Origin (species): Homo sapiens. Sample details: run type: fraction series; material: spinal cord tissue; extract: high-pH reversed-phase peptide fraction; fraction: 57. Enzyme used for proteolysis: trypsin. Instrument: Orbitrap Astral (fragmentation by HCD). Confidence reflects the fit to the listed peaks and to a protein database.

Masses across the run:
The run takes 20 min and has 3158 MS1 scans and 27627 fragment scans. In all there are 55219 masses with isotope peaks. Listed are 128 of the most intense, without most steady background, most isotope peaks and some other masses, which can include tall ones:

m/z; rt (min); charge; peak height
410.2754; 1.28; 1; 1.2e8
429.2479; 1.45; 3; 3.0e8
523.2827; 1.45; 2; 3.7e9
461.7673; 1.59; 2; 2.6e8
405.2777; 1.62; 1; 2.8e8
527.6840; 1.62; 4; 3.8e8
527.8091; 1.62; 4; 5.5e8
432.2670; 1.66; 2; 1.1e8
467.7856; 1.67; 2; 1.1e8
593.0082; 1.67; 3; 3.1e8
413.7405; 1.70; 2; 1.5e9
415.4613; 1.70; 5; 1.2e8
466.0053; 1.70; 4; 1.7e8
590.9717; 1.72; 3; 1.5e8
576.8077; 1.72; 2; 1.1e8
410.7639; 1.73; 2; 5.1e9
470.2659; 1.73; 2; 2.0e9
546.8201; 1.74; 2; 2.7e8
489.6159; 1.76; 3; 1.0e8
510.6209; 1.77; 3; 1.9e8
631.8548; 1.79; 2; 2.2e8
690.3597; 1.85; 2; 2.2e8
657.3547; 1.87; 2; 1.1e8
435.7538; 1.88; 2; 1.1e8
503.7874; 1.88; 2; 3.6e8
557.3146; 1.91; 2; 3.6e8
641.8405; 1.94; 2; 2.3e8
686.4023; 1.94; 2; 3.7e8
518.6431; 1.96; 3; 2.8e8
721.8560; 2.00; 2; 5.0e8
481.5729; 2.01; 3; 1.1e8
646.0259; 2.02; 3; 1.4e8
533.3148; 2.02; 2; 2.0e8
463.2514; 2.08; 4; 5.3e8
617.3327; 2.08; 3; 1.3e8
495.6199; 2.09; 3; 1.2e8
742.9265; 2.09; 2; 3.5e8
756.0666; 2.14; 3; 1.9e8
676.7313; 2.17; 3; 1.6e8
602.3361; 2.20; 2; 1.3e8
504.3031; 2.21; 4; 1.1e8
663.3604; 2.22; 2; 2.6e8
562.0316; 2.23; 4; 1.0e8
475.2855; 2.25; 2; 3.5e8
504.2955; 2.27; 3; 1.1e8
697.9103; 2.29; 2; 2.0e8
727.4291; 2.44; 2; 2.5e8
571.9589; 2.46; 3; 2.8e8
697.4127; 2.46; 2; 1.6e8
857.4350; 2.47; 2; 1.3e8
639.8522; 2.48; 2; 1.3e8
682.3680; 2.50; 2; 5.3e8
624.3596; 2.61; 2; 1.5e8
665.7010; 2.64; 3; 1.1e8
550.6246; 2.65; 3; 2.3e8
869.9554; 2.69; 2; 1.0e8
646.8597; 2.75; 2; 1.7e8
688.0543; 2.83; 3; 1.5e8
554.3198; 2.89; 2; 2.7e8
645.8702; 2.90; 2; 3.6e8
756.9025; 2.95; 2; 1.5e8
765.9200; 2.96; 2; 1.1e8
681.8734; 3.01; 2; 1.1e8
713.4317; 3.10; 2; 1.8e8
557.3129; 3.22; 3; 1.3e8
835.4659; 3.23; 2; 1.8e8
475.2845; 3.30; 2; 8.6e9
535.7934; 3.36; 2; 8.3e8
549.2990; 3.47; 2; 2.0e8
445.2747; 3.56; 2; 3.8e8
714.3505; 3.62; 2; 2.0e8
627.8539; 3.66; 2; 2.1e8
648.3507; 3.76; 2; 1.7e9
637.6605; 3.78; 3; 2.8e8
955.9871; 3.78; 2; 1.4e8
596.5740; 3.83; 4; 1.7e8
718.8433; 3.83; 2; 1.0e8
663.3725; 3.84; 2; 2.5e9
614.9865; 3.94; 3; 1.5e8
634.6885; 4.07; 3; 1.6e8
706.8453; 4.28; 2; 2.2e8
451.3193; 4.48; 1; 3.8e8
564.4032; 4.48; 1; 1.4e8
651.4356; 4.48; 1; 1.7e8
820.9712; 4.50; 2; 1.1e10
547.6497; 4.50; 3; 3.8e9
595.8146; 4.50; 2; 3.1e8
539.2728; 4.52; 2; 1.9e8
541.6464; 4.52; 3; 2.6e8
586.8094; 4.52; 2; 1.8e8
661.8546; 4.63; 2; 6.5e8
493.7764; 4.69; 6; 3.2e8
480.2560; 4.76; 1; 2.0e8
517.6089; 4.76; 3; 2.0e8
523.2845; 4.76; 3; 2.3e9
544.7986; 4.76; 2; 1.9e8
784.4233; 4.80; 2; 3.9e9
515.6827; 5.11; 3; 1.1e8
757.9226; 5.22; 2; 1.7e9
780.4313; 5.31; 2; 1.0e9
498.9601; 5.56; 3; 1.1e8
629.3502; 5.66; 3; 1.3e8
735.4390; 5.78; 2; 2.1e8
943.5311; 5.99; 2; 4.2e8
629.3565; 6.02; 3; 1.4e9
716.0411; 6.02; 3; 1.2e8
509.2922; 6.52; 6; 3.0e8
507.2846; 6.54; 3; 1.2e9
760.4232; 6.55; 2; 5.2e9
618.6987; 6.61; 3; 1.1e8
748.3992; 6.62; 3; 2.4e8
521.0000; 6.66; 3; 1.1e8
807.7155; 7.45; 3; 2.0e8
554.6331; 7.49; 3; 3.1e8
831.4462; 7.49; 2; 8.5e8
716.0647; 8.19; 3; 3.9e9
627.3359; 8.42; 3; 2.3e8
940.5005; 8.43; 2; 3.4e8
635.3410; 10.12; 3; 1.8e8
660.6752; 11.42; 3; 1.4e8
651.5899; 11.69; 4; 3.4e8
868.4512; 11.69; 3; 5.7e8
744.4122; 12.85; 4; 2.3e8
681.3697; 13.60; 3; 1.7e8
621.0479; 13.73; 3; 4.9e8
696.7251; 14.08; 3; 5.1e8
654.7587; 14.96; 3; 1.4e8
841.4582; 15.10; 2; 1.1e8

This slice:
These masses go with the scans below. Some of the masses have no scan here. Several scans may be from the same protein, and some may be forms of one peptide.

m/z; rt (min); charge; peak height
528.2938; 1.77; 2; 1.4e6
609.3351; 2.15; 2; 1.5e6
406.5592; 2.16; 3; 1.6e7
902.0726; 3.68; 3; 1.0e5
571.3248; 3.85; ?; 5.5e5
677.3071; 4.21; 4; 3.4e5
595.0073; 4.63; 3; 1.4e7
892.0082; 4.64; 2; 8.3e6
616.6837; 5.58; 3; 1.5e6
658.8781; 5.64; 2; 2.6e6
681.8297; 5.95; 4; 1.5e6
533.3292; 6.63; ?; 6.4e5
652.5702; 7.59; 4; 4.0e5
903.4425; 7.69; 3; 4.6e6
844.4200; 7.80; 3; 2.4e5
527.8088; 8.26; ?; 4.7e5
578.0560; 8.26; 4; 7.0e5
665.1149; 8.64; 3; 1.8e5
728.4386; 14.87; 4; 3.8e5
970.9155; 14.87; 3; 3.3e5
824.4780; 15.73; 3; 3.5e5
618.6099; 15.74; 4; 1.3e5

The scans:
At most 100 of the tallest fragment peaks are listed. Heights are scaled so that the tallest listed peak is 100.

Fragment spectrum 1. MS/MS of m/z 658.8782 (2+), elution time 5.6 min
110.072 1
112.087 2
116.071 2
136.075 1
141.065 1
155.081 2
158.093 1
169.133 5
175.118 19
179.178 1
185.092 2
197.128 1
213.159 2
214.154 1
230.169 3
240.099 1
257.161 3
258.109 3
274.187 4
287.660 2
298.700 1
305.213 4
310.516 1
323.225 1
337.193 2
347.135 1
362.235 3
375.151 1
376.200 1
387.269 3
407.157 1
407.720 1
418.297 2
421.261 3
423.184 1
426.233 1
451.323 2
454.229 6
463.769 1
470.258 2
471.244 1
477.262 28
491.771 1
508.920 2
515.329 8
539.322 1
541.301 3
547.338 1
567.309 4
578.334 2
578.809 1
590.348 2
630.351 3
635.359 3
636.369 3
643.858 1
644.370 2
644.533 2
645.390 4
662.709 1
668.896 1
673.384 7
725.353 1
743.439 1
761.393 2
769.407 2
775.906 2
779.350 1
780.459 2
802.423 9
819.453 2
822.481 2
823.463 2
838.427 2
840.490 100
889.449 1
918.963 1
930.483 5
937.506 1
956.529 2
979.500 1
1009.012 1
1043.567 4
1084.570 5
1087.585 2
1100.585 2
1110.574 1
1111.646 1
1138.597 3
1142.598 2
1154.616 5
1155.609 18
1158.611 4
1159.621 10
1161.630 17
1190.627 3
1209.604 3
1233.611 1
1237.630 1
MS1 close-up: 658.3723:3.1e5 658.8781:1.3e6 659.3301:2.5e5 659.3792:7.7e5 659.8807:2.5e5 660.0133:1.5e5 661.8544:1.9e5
Assigned peaks: immonium R-NH3 = 112.087, y1-NH3 = 158.093, internal PV-CO = 169.133, y1 = 175.118, internal PV = 197.128, internal LV = 213.159, internal EQ-H2O = 240.099, y2-NH3 = 257.161, internal EQ = 258.109, y2 = 274.187, cleaved tag = 305.213, b1 = 362.235, y3 = 387.269, internal PVEQ = 454.229, internal VEQL = 470.258, b2 = 477.262, y4 = 515.329, internal PVEQL = 567.309, y5 = 644.370, a4 = 645.390, b4 = 673.384, y6 = 743.439, b5 = 802.423, y7-H2O = 822.481, y7-NH3 = 823.463, y7 = 840.490, b6 = 930.483, y8-H2O = 937.506, b7 = 1043.567
Best candidate: [+304.2071]-GDPVEQLVR
How sure: 0.99
Protein: Tensin-2 (TNS2, Q63HR2)

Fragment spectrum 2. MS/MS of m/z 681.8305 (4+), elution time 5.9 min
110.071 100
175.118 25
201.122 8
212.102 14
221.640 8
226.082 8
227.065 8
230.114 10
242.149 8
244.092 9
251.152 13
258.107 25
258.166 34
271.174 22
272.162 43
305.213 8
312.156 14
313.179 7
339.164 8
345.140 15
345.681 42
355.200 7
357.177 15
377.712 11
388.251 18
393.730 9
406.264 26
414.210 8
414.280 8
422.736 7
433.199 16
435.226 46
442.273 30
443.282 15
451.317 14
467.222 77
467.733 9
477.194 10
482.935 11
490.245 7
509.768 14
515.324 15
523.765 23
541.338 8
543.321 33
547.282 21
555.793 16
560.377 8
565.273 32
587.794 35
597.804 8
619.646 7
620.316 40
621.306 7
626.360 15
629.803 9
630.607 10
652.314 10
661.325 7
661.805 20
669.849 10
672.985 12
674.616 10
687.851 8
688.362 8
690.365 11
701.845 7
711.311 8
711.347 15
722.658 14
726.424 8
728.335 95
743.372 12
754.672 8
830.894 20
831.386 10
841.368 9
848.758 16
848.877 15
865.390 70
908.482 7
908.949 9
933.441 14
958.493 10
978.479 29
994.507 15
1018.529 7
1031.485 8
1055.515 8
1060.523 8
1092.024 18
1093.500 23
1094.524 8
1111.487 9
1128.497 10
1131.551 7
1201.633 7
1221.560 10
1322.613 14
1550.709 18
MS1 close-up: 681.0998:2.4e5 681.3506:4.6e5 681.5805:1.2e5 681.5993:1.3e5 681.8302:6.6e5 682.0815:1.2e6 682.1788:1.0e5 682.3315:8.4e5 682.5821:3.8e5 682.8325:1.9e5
Assigned peaks: immonium H = 110.071, y1 = 175.118, internal VT = 201.122, internal TQ-H2O = 212.102, internal TQ = 230.114, internal LQ = 242.149, internal QD = 244.092, internal LH = 251.152, internal QE = 258.107, b2^2 = 272.162, cleaved tag = 305.213, internal TQD = 345.140, b3^2 = 345.681, internal QDL = 357.177, b1 = 406.264, internal LHY = 414.210, y6^2 = 433.199, b5^2 = 467.222, a2 = 515.324, b6^2 = 523.765, b2 = 543.321, y4 = 565.273, b7^2 = 587.794, b3-CH4SO = 626.360, b8^2 = 652.314, y10^2 = 661.805, b3 = 690.365, b9^2 = 701.845, y5-NH3 = 711.311, y11^2 = 711.347, y5 = 728.335, b10-H2O^2 = 743.372, y13-H2O^2 = 830.894, y13-NH3^2 = 831.386, y6 = 865.390, b5 = 933.441, y7 = 978.479, y8 = 1093.500, y9 = 1221.560, y10 = 1322.613, y12 = 1550.709
Best candidate: [+304.2071]-THM[+15.9949]QDLQEVTQDLHYENFR
How sure: 0.99
Protein: Septin-2 (SEPTIN2, Q15019)

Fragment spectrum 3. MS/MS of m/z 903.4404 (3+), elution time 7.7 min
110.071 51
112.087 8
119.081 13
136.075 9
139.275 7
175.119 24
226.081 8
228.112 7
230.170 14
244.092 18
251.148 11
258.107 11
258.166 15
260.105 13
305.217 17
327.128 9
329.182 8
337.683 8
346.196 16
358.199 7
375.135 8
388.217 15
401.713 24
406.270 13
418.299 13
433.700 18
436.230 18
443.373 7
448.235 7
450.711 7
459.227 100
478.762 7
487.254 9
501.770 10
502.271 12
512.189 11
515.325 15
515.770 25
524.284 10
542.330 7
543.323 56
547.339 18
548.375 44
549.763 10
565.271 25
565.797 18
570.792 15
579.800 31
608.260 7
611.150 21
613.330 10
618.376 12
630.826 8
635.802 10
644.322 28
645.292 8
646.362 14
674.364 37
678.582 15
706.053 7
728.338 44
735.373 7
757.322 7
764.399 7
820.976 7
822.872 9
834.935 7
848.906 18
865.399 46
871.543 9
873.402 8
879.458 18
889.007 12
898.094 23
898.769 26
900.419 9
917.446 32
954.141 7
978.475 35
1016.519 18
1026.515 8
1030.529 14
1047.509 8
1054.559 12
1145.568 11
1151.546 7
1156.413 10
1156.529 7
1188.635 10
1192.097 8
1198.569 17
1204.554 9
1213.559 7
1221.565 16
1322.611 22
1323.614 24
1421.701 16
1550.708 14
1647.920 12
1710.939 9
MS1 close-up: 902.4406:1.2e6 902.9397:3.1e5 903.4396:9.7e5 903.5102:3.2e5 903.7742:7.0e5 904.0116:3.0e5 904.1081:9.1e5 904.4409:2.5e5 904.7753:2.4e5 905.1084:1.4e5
Relative to scan 2, the neutral mass is about 15.99 Da lighter. Shared peaks include scan 2's y1, y4, y5, y6, y7, y9, y10 and y12. Shifted by that mass, divided by the ion's charge: that scan's b3 to 674.364, b3^2 to 337.683, b5 to 917.446, b5^2 to 459.227, b6^2 to 515.770.
Assigned peaks: immonium H = 110.071, immonium R-NH3 = 112.087, immonium Y = 136.075, y1 = 175.119, internal QD = 244.092, internal LH = 251.148, internal QE = 258.107, internal MQ = 260.105, cleaved tag = 305.217, internal VTQ = 329.182, b3^2 = 337.683, internal MQD = 375.135, b4^2 = 401.713, b1 = 406.270, y3 = 436.230, b5-NH3^2 = 450.711, b5^2 = 459.227, internal HMQD = 512.189, a2 = 515.325, b6^2 = 515.770, b2 = 543.323, y4 = 565.271, b7-H2O^2 = 570.792, b7^2 = 579.800, b8-NH3^2 = 635.802, b8^2 = 644.322, a3 = 646.362, b3 = 674.364, y5 = 728.338, b10-H2O^2 = 735.373, y6 = 865.399, b5-NH3 = 900.419, b5 = 917.446, y7 = 978.475, b6 = 1030.529, y9-NH3 = 1204.554, y9 = 1221.565, y10 = 1322.611, y10 13C = 1323.614, y11 = 1421.701, y12 = 1550.708
Best candidate: [+304.2071]-THMQDLQEVTQDLHYENFR
How sure: 0.99
Protein: Septin-2 (SEPTIN2, Q15019)

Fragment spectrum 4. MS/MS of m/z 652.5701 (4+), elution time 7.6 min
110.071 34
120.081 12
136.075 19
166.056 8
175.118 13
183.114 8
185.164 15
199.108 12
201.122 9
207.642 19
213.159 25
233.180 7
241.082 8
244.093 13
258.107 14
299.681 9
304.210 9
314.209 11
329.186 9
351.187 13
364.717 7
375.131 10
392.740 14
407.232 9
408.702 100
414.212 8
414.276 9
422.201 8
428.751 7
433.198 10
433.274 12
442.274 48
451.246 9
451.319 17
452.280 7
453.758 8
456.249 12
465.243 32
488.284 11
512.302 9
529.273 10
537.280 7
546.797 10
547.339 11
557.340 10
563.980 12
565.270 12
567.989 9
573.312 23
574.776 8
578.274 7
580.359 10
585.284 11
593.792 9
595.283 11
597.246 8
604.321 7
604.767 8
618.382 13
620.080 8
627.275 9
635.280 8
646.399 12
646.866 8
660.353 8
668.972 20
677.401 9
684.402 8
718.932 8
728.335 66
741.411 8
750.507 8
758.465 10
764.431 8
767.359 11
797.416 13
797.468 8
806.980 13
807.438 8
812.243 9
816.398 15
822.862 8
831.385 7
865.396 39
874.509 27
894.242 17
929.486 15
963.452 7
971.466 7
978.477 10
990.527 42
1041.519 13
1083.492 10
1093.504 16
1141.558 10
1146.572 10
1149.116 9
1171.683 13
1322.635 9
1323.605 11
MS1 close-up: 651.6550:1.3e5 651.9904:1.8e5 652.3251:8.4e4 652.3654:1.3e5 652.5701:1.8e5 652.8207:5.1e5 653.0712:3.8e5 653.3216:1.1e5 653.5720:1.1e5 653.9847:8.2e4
Against scan 3, the neutral mass is about 101.05 Da lighter. Shared peaks include scan 3's y1, y4, y5, y6 and y7. Moved by the same mass, divided by the ion's charge: that scan's b2 to 442.274 (b1 here), b3 to 573.312 (b2 here), b4^2 to 351.187 (b3^2 here), b5 to 816.398 (b4 here), b5^2 to 408.702 (b4^2 here).
Assigned peaks: immonium H = 110.071, immonium F = 120.081, immonium Y = 136.075, y1 = 175.118, internal VT-H2O = 183.114, internal VT = 201.122, internal QD = 244.093, internal QE = 258.107, b3^2 = 351.187, internal MQD = 375.131, b4^2 = 408.702, internal LHY = 414.212, a1 = 414.276, y6^2 = 433.198, b1 = 442.274, b5^2 = 465.243, b6^2 = 529.273, y4 = 565.270, b2 = 573.312, b7-NH3^2 = 585.284, b7^2 = 593.792, y5 = 728.335, y12-NH3^2 = 767.359, b4 = 816.398, y13-NH3^2 = 831.385, y6 = 865.396, b5 = 929.486, y7 = 978.477, y17^2 = 1083.492, y8 = 1093.504
Best candidate: [+304.2071]-HMQDLQEVTQDLHYENFR
How sure: 0.99
Protein: Septin-2 (SEPTIN2, Q15019)

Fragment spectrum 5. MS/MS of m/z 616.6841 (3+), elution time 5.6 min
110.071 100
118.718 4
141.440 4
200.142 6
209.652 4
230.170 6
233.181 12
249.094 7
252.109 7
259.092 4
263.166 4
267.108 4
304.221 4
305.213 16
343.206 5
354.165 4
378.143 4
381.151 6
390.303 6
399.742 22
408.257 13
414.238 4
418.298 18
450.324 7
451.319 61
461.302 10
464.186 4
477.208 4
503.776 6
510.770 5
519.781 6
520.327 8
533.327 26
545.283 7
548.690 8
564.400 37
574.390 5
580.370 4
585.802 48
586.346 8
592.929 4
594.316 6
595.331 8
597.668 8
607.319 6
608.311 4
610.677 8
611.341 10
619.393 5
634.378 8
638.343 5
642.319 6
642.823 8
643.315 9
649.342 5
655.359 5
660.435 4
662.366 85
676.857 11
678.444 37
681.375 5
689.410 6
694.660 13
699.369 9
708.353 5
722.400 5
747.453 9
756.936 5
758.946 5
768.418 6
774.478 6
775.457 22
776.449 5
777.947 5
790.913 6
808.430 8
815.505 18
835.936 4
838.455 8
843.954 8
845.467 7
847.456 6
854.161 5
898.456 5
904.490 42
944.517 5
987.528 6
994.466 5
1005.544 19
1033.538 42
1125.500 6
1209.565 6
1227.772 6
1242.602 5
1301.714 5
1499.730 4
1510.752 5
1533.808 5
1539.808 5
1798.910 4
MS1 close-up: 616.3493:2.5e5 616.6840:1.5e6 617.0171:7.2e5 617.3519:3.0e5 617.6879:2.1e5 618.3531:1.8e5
Assigned peaks: immonium H = 110.071, internal HN = 252.109, internal EE = 259.092, internal EH = 267.108, cleaved tag = 305.213, internal EHN = 381.151, a1 = 390.303, y4-NH3^2 = 399.742, y4^2 = 408.257, b1 = 418.298, y1 = 451.319, b2 = 533.327, y2 = 564.400, b7^2 = 585.802, prec-H2O^3 = 610.677, a3 = 634.378, b8^2 = 642.823, y3-H2O = 660.435, b3 = 662.366, y3 = 678.444, b9^2 = 699.369, a4 = 747.453, b4 = 775.457, y4 = 815.505, b5 = 904.490, a6 = 1005.544, b6 = 1033.538
Best candidate: [+304.2071]-LDEIEEHNIK[+304.2071]
How sure: 0.99
Protein: Septin-2 (SEPTIN2, Q15019)

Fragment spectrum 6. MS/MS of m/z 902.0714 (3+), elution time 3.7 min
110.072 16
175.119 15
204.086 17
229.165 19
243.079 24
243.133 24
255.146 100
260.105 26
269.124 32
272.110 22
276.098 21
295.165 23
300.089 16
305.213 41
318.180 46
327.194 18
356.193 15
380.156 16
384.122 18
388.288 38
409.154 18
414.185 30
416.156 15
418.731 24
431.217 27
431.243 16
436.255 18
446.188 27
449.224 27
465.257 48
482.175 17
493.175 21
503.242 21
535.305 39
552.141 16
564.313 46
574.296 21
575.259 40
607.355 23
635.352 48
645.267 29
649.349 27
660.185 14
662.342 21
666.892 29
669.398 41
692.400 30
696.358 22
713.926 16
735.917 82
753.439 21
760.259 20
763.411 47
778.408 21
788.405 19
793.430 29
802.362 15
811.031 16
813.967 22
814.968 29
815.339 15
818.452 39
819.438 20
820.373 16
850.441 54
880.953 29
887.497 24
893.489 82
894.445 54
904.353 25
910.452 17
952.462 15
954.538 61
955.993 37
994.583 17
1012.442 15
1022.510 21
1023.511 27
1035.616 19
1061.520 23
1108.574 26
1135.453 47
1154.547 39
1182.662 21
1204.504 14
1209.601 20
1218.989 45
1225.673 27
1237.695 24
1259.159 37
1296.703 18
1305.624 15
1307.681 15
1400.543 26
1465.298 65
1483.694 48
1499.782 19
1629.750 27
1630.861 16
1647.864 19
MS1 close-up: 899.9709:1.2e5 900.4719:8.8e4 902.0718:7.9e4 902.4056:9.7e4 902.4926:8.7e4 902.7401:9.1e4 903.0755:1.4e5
Assigned peaks: immonium H = 110.072, y2 = 255.146, cleaved tag = 305.213, y4-H2O = 431.217, b1 = 436.255, y4 = 449.224, b2 = 564.313, a3 = 607.355, b3 = 635.352, b4 = 763.411, b5 = 894.445, b6 = 1022.510, b6 13C = 1023.511
Best candidate: [+304.2071]-MQAQMQM[+15.9949]QMQGGDGDGGALGHHV
How sure: 0.50
Also possible: [+304.2071]-MQAQMQMQM[+15.9949]QGGDGDGGALGHHV (0.40)
Localization is not certain.
Protein: Septin-2 (SEPTIN2, Q15019)

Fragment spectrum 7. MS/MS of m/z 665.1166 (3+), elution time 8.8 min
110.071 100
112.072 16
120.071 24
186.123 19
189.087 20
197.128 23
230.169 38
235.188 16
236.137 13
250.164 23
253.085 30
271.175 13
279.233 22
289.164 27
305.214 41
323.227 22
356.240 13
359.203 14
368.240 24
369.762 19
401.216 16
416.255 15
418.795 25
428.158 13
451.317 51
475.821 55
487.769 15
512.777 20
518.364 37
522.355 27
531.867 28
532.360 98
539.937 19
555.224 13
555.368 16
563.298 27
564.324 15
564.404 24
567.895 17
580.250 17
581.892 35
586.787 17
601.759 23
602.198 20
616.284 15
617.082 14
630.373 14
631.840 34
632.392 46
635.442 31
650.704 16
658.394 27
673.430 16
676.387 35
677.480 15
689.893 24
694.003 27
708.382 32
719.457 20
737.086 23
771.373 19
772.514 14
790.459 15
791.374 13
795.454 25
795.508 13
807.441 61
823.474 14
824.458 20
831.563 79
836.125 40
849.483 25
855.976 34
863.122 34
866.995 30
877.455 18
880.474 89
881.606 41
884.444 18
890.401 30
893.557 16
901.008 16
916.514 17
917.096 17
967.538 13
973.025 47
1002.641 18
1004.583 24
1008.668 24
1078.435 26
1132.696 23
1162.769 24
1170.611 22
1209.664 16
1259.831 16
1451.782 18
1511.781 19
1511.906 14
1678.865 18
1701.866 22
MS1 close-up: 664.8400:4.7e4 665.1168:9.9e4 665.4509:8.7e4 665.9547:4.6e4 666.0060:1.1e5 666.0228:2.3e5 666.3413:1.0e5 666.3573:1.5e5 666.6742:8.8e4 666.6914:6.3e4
Assigned peaks: cleaved tag = 305.214, b2^2 = 418.795, y1 = 451.317, b3^2 = 475.821, y2 = 522.355, b4^2 = 532.360, b5^2 = 581.892, y3 = 635.442, y5 = 831.563, b5 = 1162.769, b6 = 1259.831
Best candidate: [+304.2071]-K[+304.2071]VNIVPVIAK[+304.2071]
How sure: 0.99
Protein: Septin-2 (SEPTIN2, Q15019)

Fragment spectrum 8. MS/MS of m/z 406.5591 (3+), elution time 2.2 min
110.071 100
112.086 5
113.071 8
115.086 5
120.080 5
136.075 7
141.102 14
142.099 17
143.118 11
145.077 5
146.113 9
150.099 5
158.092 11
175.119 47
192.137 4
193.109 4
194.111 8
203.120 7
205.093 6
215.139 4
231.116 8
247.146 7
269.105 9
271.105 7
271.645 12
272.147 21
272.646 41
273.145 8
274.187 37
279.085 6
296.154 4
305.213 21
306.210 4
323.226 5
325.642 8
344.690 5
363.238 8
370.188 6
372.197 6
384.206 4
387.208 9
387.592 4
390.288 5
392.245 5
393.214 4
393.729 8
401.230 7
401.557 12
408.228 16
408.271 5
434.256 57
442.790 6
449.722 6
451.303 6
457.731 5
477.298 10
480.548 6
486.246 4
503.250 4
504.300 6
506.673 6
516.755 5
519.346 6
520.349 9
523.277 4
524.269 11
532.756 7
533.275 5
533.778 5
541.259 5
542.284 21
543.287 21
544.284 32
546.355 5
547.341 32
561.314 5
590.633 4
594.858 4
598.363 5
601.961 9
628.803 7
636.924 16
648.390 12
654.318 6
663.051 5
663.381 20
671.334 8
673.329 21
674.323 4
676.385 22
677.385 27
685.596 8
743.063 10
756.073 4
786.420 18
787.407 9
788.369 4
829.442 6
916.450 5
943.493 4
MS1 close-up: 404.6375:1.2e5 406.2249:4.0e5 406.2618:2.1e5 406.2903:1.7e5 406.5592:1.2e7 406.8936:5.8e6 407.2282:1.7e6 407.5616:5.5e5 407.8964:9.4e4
Assigned peaks: immonium H = 110.071, immonium R-NH3 = 112.086, y1-NH3 = 158.092, y1 = 175.119, y3^2 = 203.120, y4^2 = 271.645, y2 = 274.187, cleaved tag = 305.213, b1 = 434.256, a2 = 519.346, y4 = 542.284, b2 = 547.341, a3 = 648.390, y5 = 671.334, b3 = 676.385
Best candidate: [+304.2071]-ELEHMVR
How sure: 0.99
Protein: D-aminoacyl-tRNA deacylase 1 (DTD1, Q8TEA8)

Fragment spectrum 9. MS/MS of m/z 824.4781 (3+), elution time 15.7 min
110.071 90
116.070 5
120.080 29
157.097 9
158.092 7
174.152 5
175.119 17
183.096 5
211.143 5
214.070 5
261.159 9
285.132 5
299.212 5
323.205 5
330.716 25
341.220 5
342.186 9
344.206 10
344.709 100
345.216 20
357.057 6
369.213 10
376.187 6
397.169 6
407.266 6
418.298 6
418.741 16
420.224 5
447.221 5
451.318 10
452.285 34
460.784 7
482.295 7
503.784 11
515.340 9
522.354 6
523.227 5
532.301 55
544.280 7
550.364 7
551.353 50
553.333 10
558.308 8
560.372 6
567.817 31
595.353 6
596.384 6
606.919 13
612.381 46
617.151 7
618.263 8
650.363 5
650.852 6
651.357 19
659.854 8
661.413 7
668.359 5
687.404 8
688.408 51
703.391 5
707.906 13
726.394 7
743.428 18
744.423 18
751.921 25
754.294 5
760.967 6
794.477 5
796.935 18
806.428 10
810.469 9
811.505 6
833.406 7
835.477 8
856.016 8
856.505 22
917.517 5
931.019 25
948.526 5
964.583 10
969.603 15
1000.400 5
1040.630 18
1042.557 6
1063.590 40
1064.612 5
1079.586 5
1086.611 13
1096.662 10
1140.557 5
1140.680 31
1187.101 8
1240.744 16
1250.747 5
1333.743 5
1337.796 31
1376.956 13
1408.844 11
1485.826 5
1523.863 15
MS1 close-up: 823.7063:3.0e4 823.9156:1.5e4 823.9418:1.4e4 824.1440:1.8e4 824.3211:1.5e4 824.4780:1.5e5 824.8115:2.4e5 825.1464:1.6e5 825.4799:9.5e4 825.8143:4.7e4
Assigned peaks: immonium H = 110.071, immonium F = 120.080, y1-NH3 = 158.092, y1 = 175.119, internal PI = 211.143, internal FI = 261.159, internal HF = 285.132, internal IVQ = 341.220, internal IMP = 342.186, b3^2 = 344.709, internal APSL = 369.213, internal FID = 376.187, internal FIDA = 447.221, b1 = 452.285, internal PSLAL = 482.295, b6^2 = 532.301, b2 = 551.353, b7^2 = 567.817, y5-NH3 = 595.353, y5 = 612.381, b9-H2O^2 = 650.852, b9^2 = 659.854, b3 = 688.408, y6-NH3 = 726.394, y6 = 743.428, b11^2 = 751.921, y15-NH3^2 = 810.469, b4 = 835.477, y7 = 856.505, y8 = 969.603, y9 = 1040.630, b6 = 1063.590, y11 = 1240.744, y12 = 1337.796, y13 = 1408.844, y14 = 1523.863
Best candidate: [+304.2071]-FVHFIDAPSLALIMPIVQR
How sure: 0.99
Protein: Stalled ribosome sensor GCN1 (GCN1, Q92616)

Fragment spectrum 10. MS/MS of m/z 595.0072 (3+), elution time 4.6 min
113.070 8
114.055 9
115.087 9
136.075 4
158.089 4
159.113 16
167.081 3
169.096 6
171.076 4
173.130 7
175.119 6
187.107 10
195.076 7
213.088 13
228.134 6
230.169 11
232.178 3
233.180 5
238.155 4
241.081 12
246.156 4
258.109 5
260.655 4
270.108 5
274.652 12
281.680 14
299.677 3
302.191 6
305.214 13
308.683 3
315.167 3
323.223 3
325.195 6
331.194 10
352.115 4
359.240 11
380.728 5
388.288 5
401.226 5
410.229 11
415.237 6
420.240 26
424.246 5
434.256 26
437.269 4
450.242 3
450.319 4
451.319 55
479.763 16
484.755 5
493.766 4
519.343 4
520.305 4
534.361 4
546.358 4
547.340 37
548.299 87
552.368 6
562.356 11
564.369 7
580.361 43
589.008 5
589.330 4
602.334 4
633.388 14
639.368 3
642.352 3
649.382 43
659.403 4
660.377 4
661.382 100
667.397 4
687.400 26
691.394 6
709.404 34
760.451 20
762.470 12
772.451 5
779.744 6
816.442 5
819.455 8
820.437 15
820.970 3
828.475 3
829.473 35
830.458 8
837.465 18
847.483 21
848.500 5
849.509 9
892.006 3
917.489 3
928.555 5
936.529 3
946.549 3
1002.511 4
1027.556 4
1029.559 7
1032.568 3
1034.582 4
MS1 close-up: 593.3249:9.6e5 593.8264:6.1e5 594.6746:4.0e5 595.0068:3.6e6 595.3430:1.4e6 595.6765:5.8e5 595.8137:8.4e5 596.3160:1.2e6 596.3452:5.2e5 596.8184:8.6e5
Assigned peaks: internal VS-CO = 159.113, internal VS-H2O = 169.096, internal VS = 187.107, internal VQ = 228.134, internal QE = 258.109, y2-H2O^2 = 281.680, cleaved tag = 305.214, internal SVQ = 315.167, y4-H2O^2 = 410.229, b1 = 420.240, y1 = 451.319, a2 = 520.305, b2 = 548.299, y2-H2O = 562.356, y2 = 580.361, prec-H2O^3 = 589.008, prec-NH3^3 = 589.330, a3 = 633.388, b3 = 661.382, y3-H2O = 691.394, y3 = 709.404, b4 = 760.451, y4-H2O = 819.455, y4-NH3 = 820.437, b5-H2O = 829.473, b5-NH3 = 830.458, y4 = 837.465, b5 = 847.483, prec^2 = 892.006, y5 = 936.529, b6 = 946.549
Best candidate: [+304.2071]-DQIVSVQEEK[+304.2071]
How sure: 0.99
Protein: Shootin-1 (SHTN1, A0MZ66)

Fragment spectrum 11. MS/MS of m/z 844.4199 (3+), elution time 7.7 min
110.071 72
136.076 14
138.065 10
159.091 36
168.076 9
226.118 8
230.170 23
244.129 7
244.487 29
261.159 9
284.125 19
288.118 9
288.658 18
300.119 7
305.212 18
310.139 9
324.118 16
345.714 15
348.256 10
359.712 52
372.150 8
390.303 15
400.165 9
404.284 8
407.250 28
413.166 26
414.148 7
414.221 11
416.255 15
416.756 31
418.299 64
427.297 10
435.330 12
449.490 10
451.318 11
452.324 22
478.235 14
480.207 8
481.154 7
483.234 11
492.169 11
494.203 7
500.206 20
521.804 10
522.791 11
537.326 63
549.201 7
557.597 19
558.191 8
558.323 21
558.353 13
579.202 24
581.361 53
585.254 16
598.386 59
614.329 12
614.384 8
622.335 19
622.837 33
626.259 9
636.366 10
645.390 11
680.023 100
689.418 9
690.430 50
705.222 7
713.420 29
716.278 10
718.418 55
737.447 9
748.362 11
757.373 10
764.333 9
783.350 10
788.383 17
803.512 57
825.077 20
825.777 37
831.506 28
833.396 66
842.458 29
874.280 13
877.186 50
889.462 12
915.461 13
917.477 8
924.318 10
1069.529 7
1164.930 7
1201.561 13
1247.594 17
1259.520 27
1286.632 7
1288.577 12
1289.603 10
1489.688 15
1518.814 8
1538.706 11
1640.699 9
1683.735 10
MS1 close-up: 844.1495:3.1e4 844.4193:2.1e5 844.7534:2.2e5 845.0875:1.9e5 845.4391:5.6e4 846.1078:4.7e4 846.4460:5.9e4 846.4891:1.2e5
Assigned peaks: immonium H = 110.071, immonium Y = 136.076, internal PDA = 284.125, internal AES = 288.118, cleaved tag = 305.212, b3^2 = 359.712, a1 = 390.303, b4-H2O^2 = 407.250, internal PDAE = 413.166, b4^2 = 416.255, b1 = 418.299, y1 = 451.318, b2 = 581.361, y2 = 598.386, b8^2 = 622.335, a3 = 690.430, y3 = 713.420, b3 = 718.418, a4 = 803.512, b4 = 831.506, y4 = 842.458, y7 = 1201.561, y8 = 1288.577, y12-NH3 = 1683.735
Best candidate: [+304.2071]-IYHLPDAESDEDEDFK[+304.2071]
How sure: 0.99
Protein: Septin-2 (SEPTIN2, Q15019)

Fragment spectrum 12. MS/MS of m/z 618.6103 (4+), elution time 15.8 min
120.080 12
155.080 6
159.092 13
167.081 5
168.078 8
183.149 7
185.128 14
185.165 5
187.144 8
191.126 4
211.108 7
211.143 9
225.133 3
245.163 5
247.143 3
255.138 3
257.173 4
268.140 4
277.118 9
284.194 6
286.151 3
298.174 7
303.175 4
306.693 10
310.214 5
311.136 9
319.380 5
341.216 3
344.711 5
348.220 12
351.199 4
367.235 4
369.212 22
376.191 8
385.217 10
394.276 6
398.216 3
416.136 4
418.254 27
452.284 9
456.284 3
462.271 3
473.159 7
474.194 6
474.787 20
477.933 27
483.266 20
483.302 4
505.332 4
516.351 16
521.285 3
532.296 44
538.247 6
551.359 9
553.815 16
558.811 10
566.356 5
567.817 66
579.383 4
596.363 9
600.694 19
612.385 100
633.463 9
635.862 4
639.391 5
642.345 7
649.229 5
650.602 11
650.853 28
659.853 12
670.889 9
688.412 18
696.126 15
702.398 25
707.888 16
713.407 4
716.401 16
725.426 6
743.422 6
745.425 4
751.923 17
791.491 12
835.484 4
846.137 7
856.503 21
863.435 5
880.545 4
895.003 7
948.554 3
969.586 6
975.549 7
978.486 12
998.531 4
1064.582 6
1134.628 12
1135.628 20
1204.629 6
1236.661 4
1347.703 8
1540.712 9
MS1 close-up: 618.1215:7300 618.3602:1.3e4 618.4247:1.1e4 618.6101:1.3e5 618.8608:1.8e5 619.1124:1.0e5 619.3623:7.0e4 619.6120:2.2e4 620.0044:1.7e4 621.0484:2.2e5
The same neutral mass as scan 9, at another charge and at about the same time. Shared peaks include scan 9's b6^2, b7^2, b9^2, b11^2, y5, y6, y7 and y8.
Assigned peaks: immonium F = 120.080, internal PI-CO = 183.149, internal LA = 185.128, internal PI = 211.143, y2-NH3 = 286.151, internal PSL = 298.174, y2 = 303.175, y5^2 = 306.693, internal PIV = 310.214, internal IVQ = 341.216, b3^2 = 344.711, internal APSL = 369.212, y3-NH3 = 385.217, internal HFI = 398.216, b1 = 452.284, b5^2 = 474.787, b6^2 = 532.296, b2 = 551.359, b7-H2O^2 = 558.811, b7^2 = 567.817, y5 = 612.385, b9-H2O^2 = 650.853, b9^2 = 659.853, b3 = 688.412, b10^2 = 716.401, y6 = 743.422, b11^2 = 751.923, b4 = 835.484, y7 = 856.503, b5 = 948.554, y8 = 969.586, b7 = 1134.628
Best candidate: [+304.2071]-FVHFIDAPSLALIMPIVQR
How sure: 0.99
Protein: Stalled ribosome sensor GCN1 (GCN1, Q92616)

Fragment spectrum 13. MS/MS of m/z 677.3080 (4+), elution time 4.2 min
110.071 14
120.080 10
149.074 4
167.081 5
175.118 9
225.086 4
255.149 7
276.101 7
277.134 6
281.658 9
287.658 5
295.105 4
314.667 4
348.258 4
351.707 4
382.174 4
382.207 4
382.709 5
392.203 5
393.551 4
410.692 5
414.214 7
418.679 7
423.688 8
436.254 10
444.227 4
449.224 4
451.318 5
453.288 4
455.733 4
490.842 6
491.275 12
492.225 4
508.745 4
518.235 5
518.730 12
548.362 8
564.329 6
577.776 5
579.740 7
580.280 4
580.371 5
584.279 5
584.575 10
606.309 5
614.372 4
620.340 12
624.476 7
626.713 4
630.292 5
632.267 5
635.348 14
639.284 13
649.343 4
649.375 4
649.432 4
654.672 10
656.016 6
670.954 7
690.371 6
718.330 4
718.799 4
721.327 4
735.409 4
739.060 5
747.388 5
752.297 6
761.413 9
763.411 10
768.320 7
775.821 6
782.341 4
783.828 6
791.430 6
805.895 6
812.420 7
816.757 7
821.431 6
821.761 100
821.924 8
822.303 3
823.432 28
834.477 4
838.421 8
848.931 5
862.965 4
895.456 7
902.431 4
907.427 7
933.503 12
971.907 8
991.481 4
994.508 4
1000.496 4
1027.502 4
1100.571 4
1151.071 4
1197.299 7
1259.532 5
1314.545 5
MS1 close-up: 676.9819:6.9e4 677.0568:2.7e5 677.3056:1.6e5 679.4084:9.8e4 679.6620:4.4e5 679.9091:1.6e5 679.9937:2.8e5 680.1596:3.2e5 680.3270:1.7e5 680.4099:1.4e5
Assigned peaks: immonium H = 110.071, y5^2 = 281.658, y3 = 392.203, b1 = 436.254, y4 = 449.224, b3 = 635.348, y7 = 690.371, a4 = 735.409, y8 = 747.388, b4 = 763.411, y14-NH3 = 1259.532
Best candidate: [+304.2071]-MQAQM[+15.9949]QMQMQGGDGDGGALGHHV via the M+2 peak
How sure: 0.50
Also possible: [+304.2071]-MQAQMQM[+15.9949]QMQGGDGDGGALGHHV via the M+2 peak (0.25); [+304.2071]-MQAQMQMQM[+15.9949]QGGDGDGGALGHHV via the M+2 peak (0.20)
Localization is not certain.
Protein: Septin-2 (SEPTIN2, Q15019)

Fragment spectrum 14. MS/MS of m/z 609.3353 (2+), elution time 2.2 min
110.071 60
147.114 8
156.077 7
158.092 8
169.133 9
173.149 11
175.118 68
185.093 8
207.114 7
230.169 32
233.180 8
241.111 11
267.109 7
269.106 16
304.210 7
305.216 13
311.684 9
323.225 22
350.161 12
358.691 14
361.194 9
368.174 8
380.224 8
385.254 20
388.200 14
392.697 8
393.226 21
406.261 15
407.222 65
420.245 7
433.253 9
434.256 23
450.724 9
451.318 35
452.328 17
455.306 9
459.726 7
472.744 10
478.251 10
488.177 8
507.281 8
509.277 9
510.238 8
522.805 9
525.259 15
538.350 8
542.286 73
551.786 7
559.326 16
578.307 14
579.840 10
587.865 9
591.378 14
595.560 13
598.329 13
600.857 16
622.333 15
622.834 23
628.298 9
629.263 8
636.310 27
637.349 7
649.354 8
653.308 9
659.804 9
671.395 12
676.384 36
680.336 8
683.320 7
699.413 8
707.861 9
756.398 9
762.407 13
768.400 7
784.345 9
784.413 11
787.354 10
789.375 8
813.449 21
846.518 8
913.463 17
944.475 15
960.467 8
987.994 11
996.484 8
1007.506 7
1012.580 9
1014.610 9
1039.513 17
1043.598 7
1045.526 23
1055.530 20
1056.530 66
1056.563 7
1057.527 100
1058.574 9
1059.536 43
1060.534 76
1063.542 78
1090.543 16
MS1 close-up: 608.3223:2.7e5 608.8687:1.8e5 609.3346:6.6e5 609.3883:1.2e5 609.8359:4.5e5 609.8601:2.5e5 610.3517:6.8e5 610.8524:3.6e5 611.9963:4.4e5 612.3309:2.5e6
The same neutral mass as scan 8, in a different charge state and at about the same time. Shared peaks include that scan's b1, b3, y1 and y4.
Assigned peaks: immonium H = 110.071, y1-NH3 = 158.092, y1 = 175.118, cleaved tag = 305.216, internal HMV = 368.174, y3-NH3 = 388.200, a1 = 406.261, b4^2 = 407.222, b1 = 434.256, b5^2 = 472.744, y4-NH3 = 525.259, y4 = 542.286, b3 = 676.384, y6 = 784.413, b4 = 813.449, b5 = 944.475
Best candidate: [+304.2071]-ELEHMVR
How sure: 0.90
Protein: D-aminoacyl-tRNA deacylase 1 (DTD1, Q8TEA8)

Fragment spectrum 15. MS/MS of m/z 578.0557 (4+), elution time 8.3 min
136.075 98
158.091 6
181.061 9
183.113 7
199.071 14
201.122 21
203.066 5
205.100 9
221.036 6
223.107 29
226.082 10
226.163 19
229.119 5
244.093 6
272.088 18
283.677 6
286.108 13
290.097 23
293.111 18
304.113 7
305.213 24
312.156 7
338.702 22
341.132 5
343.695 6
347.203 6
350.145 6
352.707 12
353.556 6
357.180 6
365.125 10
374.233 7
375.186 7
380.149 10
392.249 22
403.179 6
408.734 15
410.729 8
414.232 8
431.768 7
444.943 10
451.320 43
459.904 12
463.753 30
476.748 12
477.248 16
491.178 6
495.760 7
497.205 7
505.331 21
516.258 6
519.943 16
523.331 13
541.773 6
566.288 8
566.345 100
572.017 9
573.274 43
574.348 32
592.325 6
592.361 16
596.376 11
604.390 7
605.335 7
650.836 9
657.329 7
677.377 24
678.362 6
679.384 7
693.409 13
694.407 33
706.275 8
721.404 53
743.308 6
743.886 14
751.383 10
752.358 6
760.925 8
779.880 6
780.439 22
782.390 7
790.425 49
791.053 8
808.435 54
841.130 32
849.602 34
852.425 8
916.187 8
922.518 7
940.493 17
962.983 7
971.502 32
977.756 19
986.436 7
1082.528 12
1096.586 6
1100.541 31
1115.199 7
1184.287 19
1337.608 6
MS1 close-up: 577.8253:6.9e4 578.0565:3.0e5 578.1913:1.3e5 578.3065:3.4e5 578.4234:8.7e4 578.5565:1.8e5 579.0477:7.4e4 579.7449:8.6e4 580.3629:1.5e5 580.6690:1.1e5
Assigned peaks: immonium Y = 136.075, internal LS-H2O = 183.113, internal LS = 201.122, internal SD = 203.066, y1^2 = 226.163, internal DL = 229.119, internal QD = 244.093, internal SSD-H2O = 272.088, y2^2 = 283.677, internal SSD = 290.097, internal YE = 293.111, internal SES = 304.113, cleaved tag = 305.213, y3-H2O^2 = 338.702, b1 = 392.249, internal LSSD = 403.179, y1 = 451.320, b2 = 505.331, y2 = 566.345, b3-H2O = 574.348, b3 = 592.361, y8^2 = 605.335, y3-NH3 = 677.377, a4 = 693.409, y3 = 694.407, b4 = 721.404, y10^2 = 751.383, a5 = 780.439, b5-H2O = 790.425, b5 = 808.435, y5 = 922.518, b6 = 971.502, b7-H2O = 1082.528, y7 = 1096.586, b7 = 1100.541
Best candidate: [+304.2071]-SLSESYELSSDLQDK[+304.2071]
How sure: 0.99
Protein: IQ motif and SEC7 domain-containing protein 1 (IQSEC1, Q6DN90)

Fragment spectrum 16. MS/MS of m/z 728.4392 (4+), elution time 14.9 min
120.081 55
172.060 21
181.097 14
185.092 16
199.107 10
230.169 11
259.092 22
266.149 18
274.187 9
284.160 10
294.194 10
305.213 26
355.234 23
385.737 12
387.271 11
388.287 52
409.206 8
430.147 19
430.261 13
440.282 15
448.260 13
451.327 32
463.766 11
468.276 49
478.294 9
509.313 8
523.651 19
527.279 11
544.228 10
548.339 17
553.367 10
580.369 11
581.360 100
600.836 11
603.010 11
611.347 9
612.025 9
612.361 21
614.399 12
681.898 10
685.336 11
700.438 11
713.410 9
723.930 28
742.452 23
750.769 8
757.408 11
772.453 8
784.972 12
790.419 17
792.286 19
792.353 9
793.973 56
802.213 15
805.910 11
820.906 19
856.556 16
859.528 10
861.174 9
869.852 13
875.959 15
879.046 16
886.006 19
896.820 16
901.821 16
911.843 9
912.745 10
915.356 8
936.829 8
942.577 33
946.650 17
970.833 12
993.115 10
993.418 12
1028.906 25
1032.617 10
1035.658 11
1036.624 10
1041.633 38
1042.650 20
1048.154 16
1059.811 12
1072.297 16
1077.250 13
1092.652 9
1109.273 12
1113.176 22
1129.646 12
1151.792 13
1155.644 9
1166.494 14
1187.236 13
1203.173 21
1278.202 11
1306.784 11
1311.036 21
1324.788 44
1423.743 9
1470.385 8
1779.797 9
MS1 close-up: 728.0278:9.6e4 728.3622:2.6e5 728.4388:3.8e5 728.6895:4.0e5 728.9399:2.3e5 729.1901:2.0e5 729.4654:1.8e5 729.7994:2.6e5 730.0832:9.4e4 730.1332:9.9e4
Assigned peaks: immonium F = 120.081, internal PSV-H2O = 266.149, y2 = 274.187, internal PSV = 284.160, cleaved tag = 305.213, y3 = 387.271, a1 = 440.282, b1 = 468.276, a2 = 553.367, b2 = 581.360, y5 = 614.399, a3 = 700.438, prec-H2O^4 = 723.930, y6 = 742.452, b8-H2O^2 = 784.972, b8^2 = 793.973, y13^2 = 879.046, b10^2 = 886.006, y8 = 942.577, y15^2 = 993.115, y9 = 1041.633, y12-H2O = 1306.784, y12 = 1324.788
Best candidate: [+304.2071]-YIFPTLDK[+304.2071]PSVVSLQNLIVR
How sure: 0.99
Protein: Rho guanine nucleotide exchange factor 2 (ARHGEF2, Q92974)

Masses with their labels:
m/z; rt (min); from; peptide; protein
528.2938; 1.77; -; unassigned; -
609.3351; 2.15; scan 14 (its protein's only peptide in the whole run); [+304.2071]-ELEHMVR; DTD1 (rests on one peptide)
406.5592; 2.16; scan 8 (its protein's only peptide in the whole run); [+304.2071]-ELEHMVR; DTD1 (rests on one peptide)
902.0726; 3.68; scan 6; [+304.2071]-MQAQMQM[+15.9949]QMQGGDGDGGALGHHV (site uncertain); SEPTIN2
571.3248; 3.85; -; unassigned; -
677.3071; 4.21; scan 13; [+304.2071]-MQAQM[+15.9949]QMQMQGGDGDGGALGHHV via the M+2 peak (site uncertain); SEPTIN2
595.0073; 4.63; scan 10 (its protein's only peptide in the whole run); [+304.2071]-DQIVSVQEEK[+304.2071]; SHTN1 (rests on one peptide)
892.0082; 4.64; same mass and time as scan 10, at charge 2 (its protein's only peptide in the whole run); [+304.2071]-DQIVSVQEEK[+304.2071]; SHTN1 (rests on one peptide)
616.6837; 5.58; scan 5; [+304.2071]-LDEIEEHNIK[+304.2071]; SEPTIN2
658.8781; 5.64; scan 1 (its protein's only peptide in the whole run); [+304.2071]-GDPVEQLVR; TNS2 (rests on one peptide)
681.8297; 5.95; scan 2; [+304.2071]-THM[+15.9949]QDLQEVTQDLHYENFR; SEPTIN2
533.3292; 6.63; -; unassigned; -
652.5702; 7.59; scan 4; [+304.2071]-HMQDLQEVTQDLHYENFR; SEPTIN2
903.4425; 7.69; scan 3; [+304.2071]-THMQDLQEVTQDLHYENFR; SEPTIN2
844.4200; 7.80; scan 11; [+304.2071]-IYHLPDAESDEDEDFK[+304.2071]; SEPTIN2
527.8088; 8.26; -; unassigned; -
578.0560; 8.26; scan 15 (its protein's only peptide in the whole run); [+304.2071]-SLSESYELSSDLQDK[+304.2071]; IQSEC1 (rests on one peptide)
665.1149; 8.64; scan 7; [+304.2071]-K[+304.2071]VNIVPVIAK[+304.2071]; SEPTIN2
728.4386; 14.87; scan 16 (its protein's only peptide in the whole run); [+304.2071]-YIFPTLDK[+304.2071]PSVVSLQNLIVR; ARHGEF2 (rests on one peptide)
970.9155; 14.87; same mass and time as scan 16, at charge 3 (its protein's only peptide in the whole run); [+304.2071]-YIFPTLDK[+304.2071]PSVVSLQNLIVR; ARHGEF2 (rests on one peptide)
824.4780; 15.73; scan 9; [+304.2071]-FVHFIDAPSLALIMPIVQR; GCN1
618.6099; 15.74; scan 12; [+304.2071]-FVHFIDAPSLALIMPIVQR; GCN1

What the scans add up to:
- Scans 2, 3, 4, 5, 6, 7, 11 and 13: 6 peptides of Septin-2 (SEPTIN2, Q15019). These scans cover residues 174-183, 200-225, 282-300 and 339-361 of its 361 residues.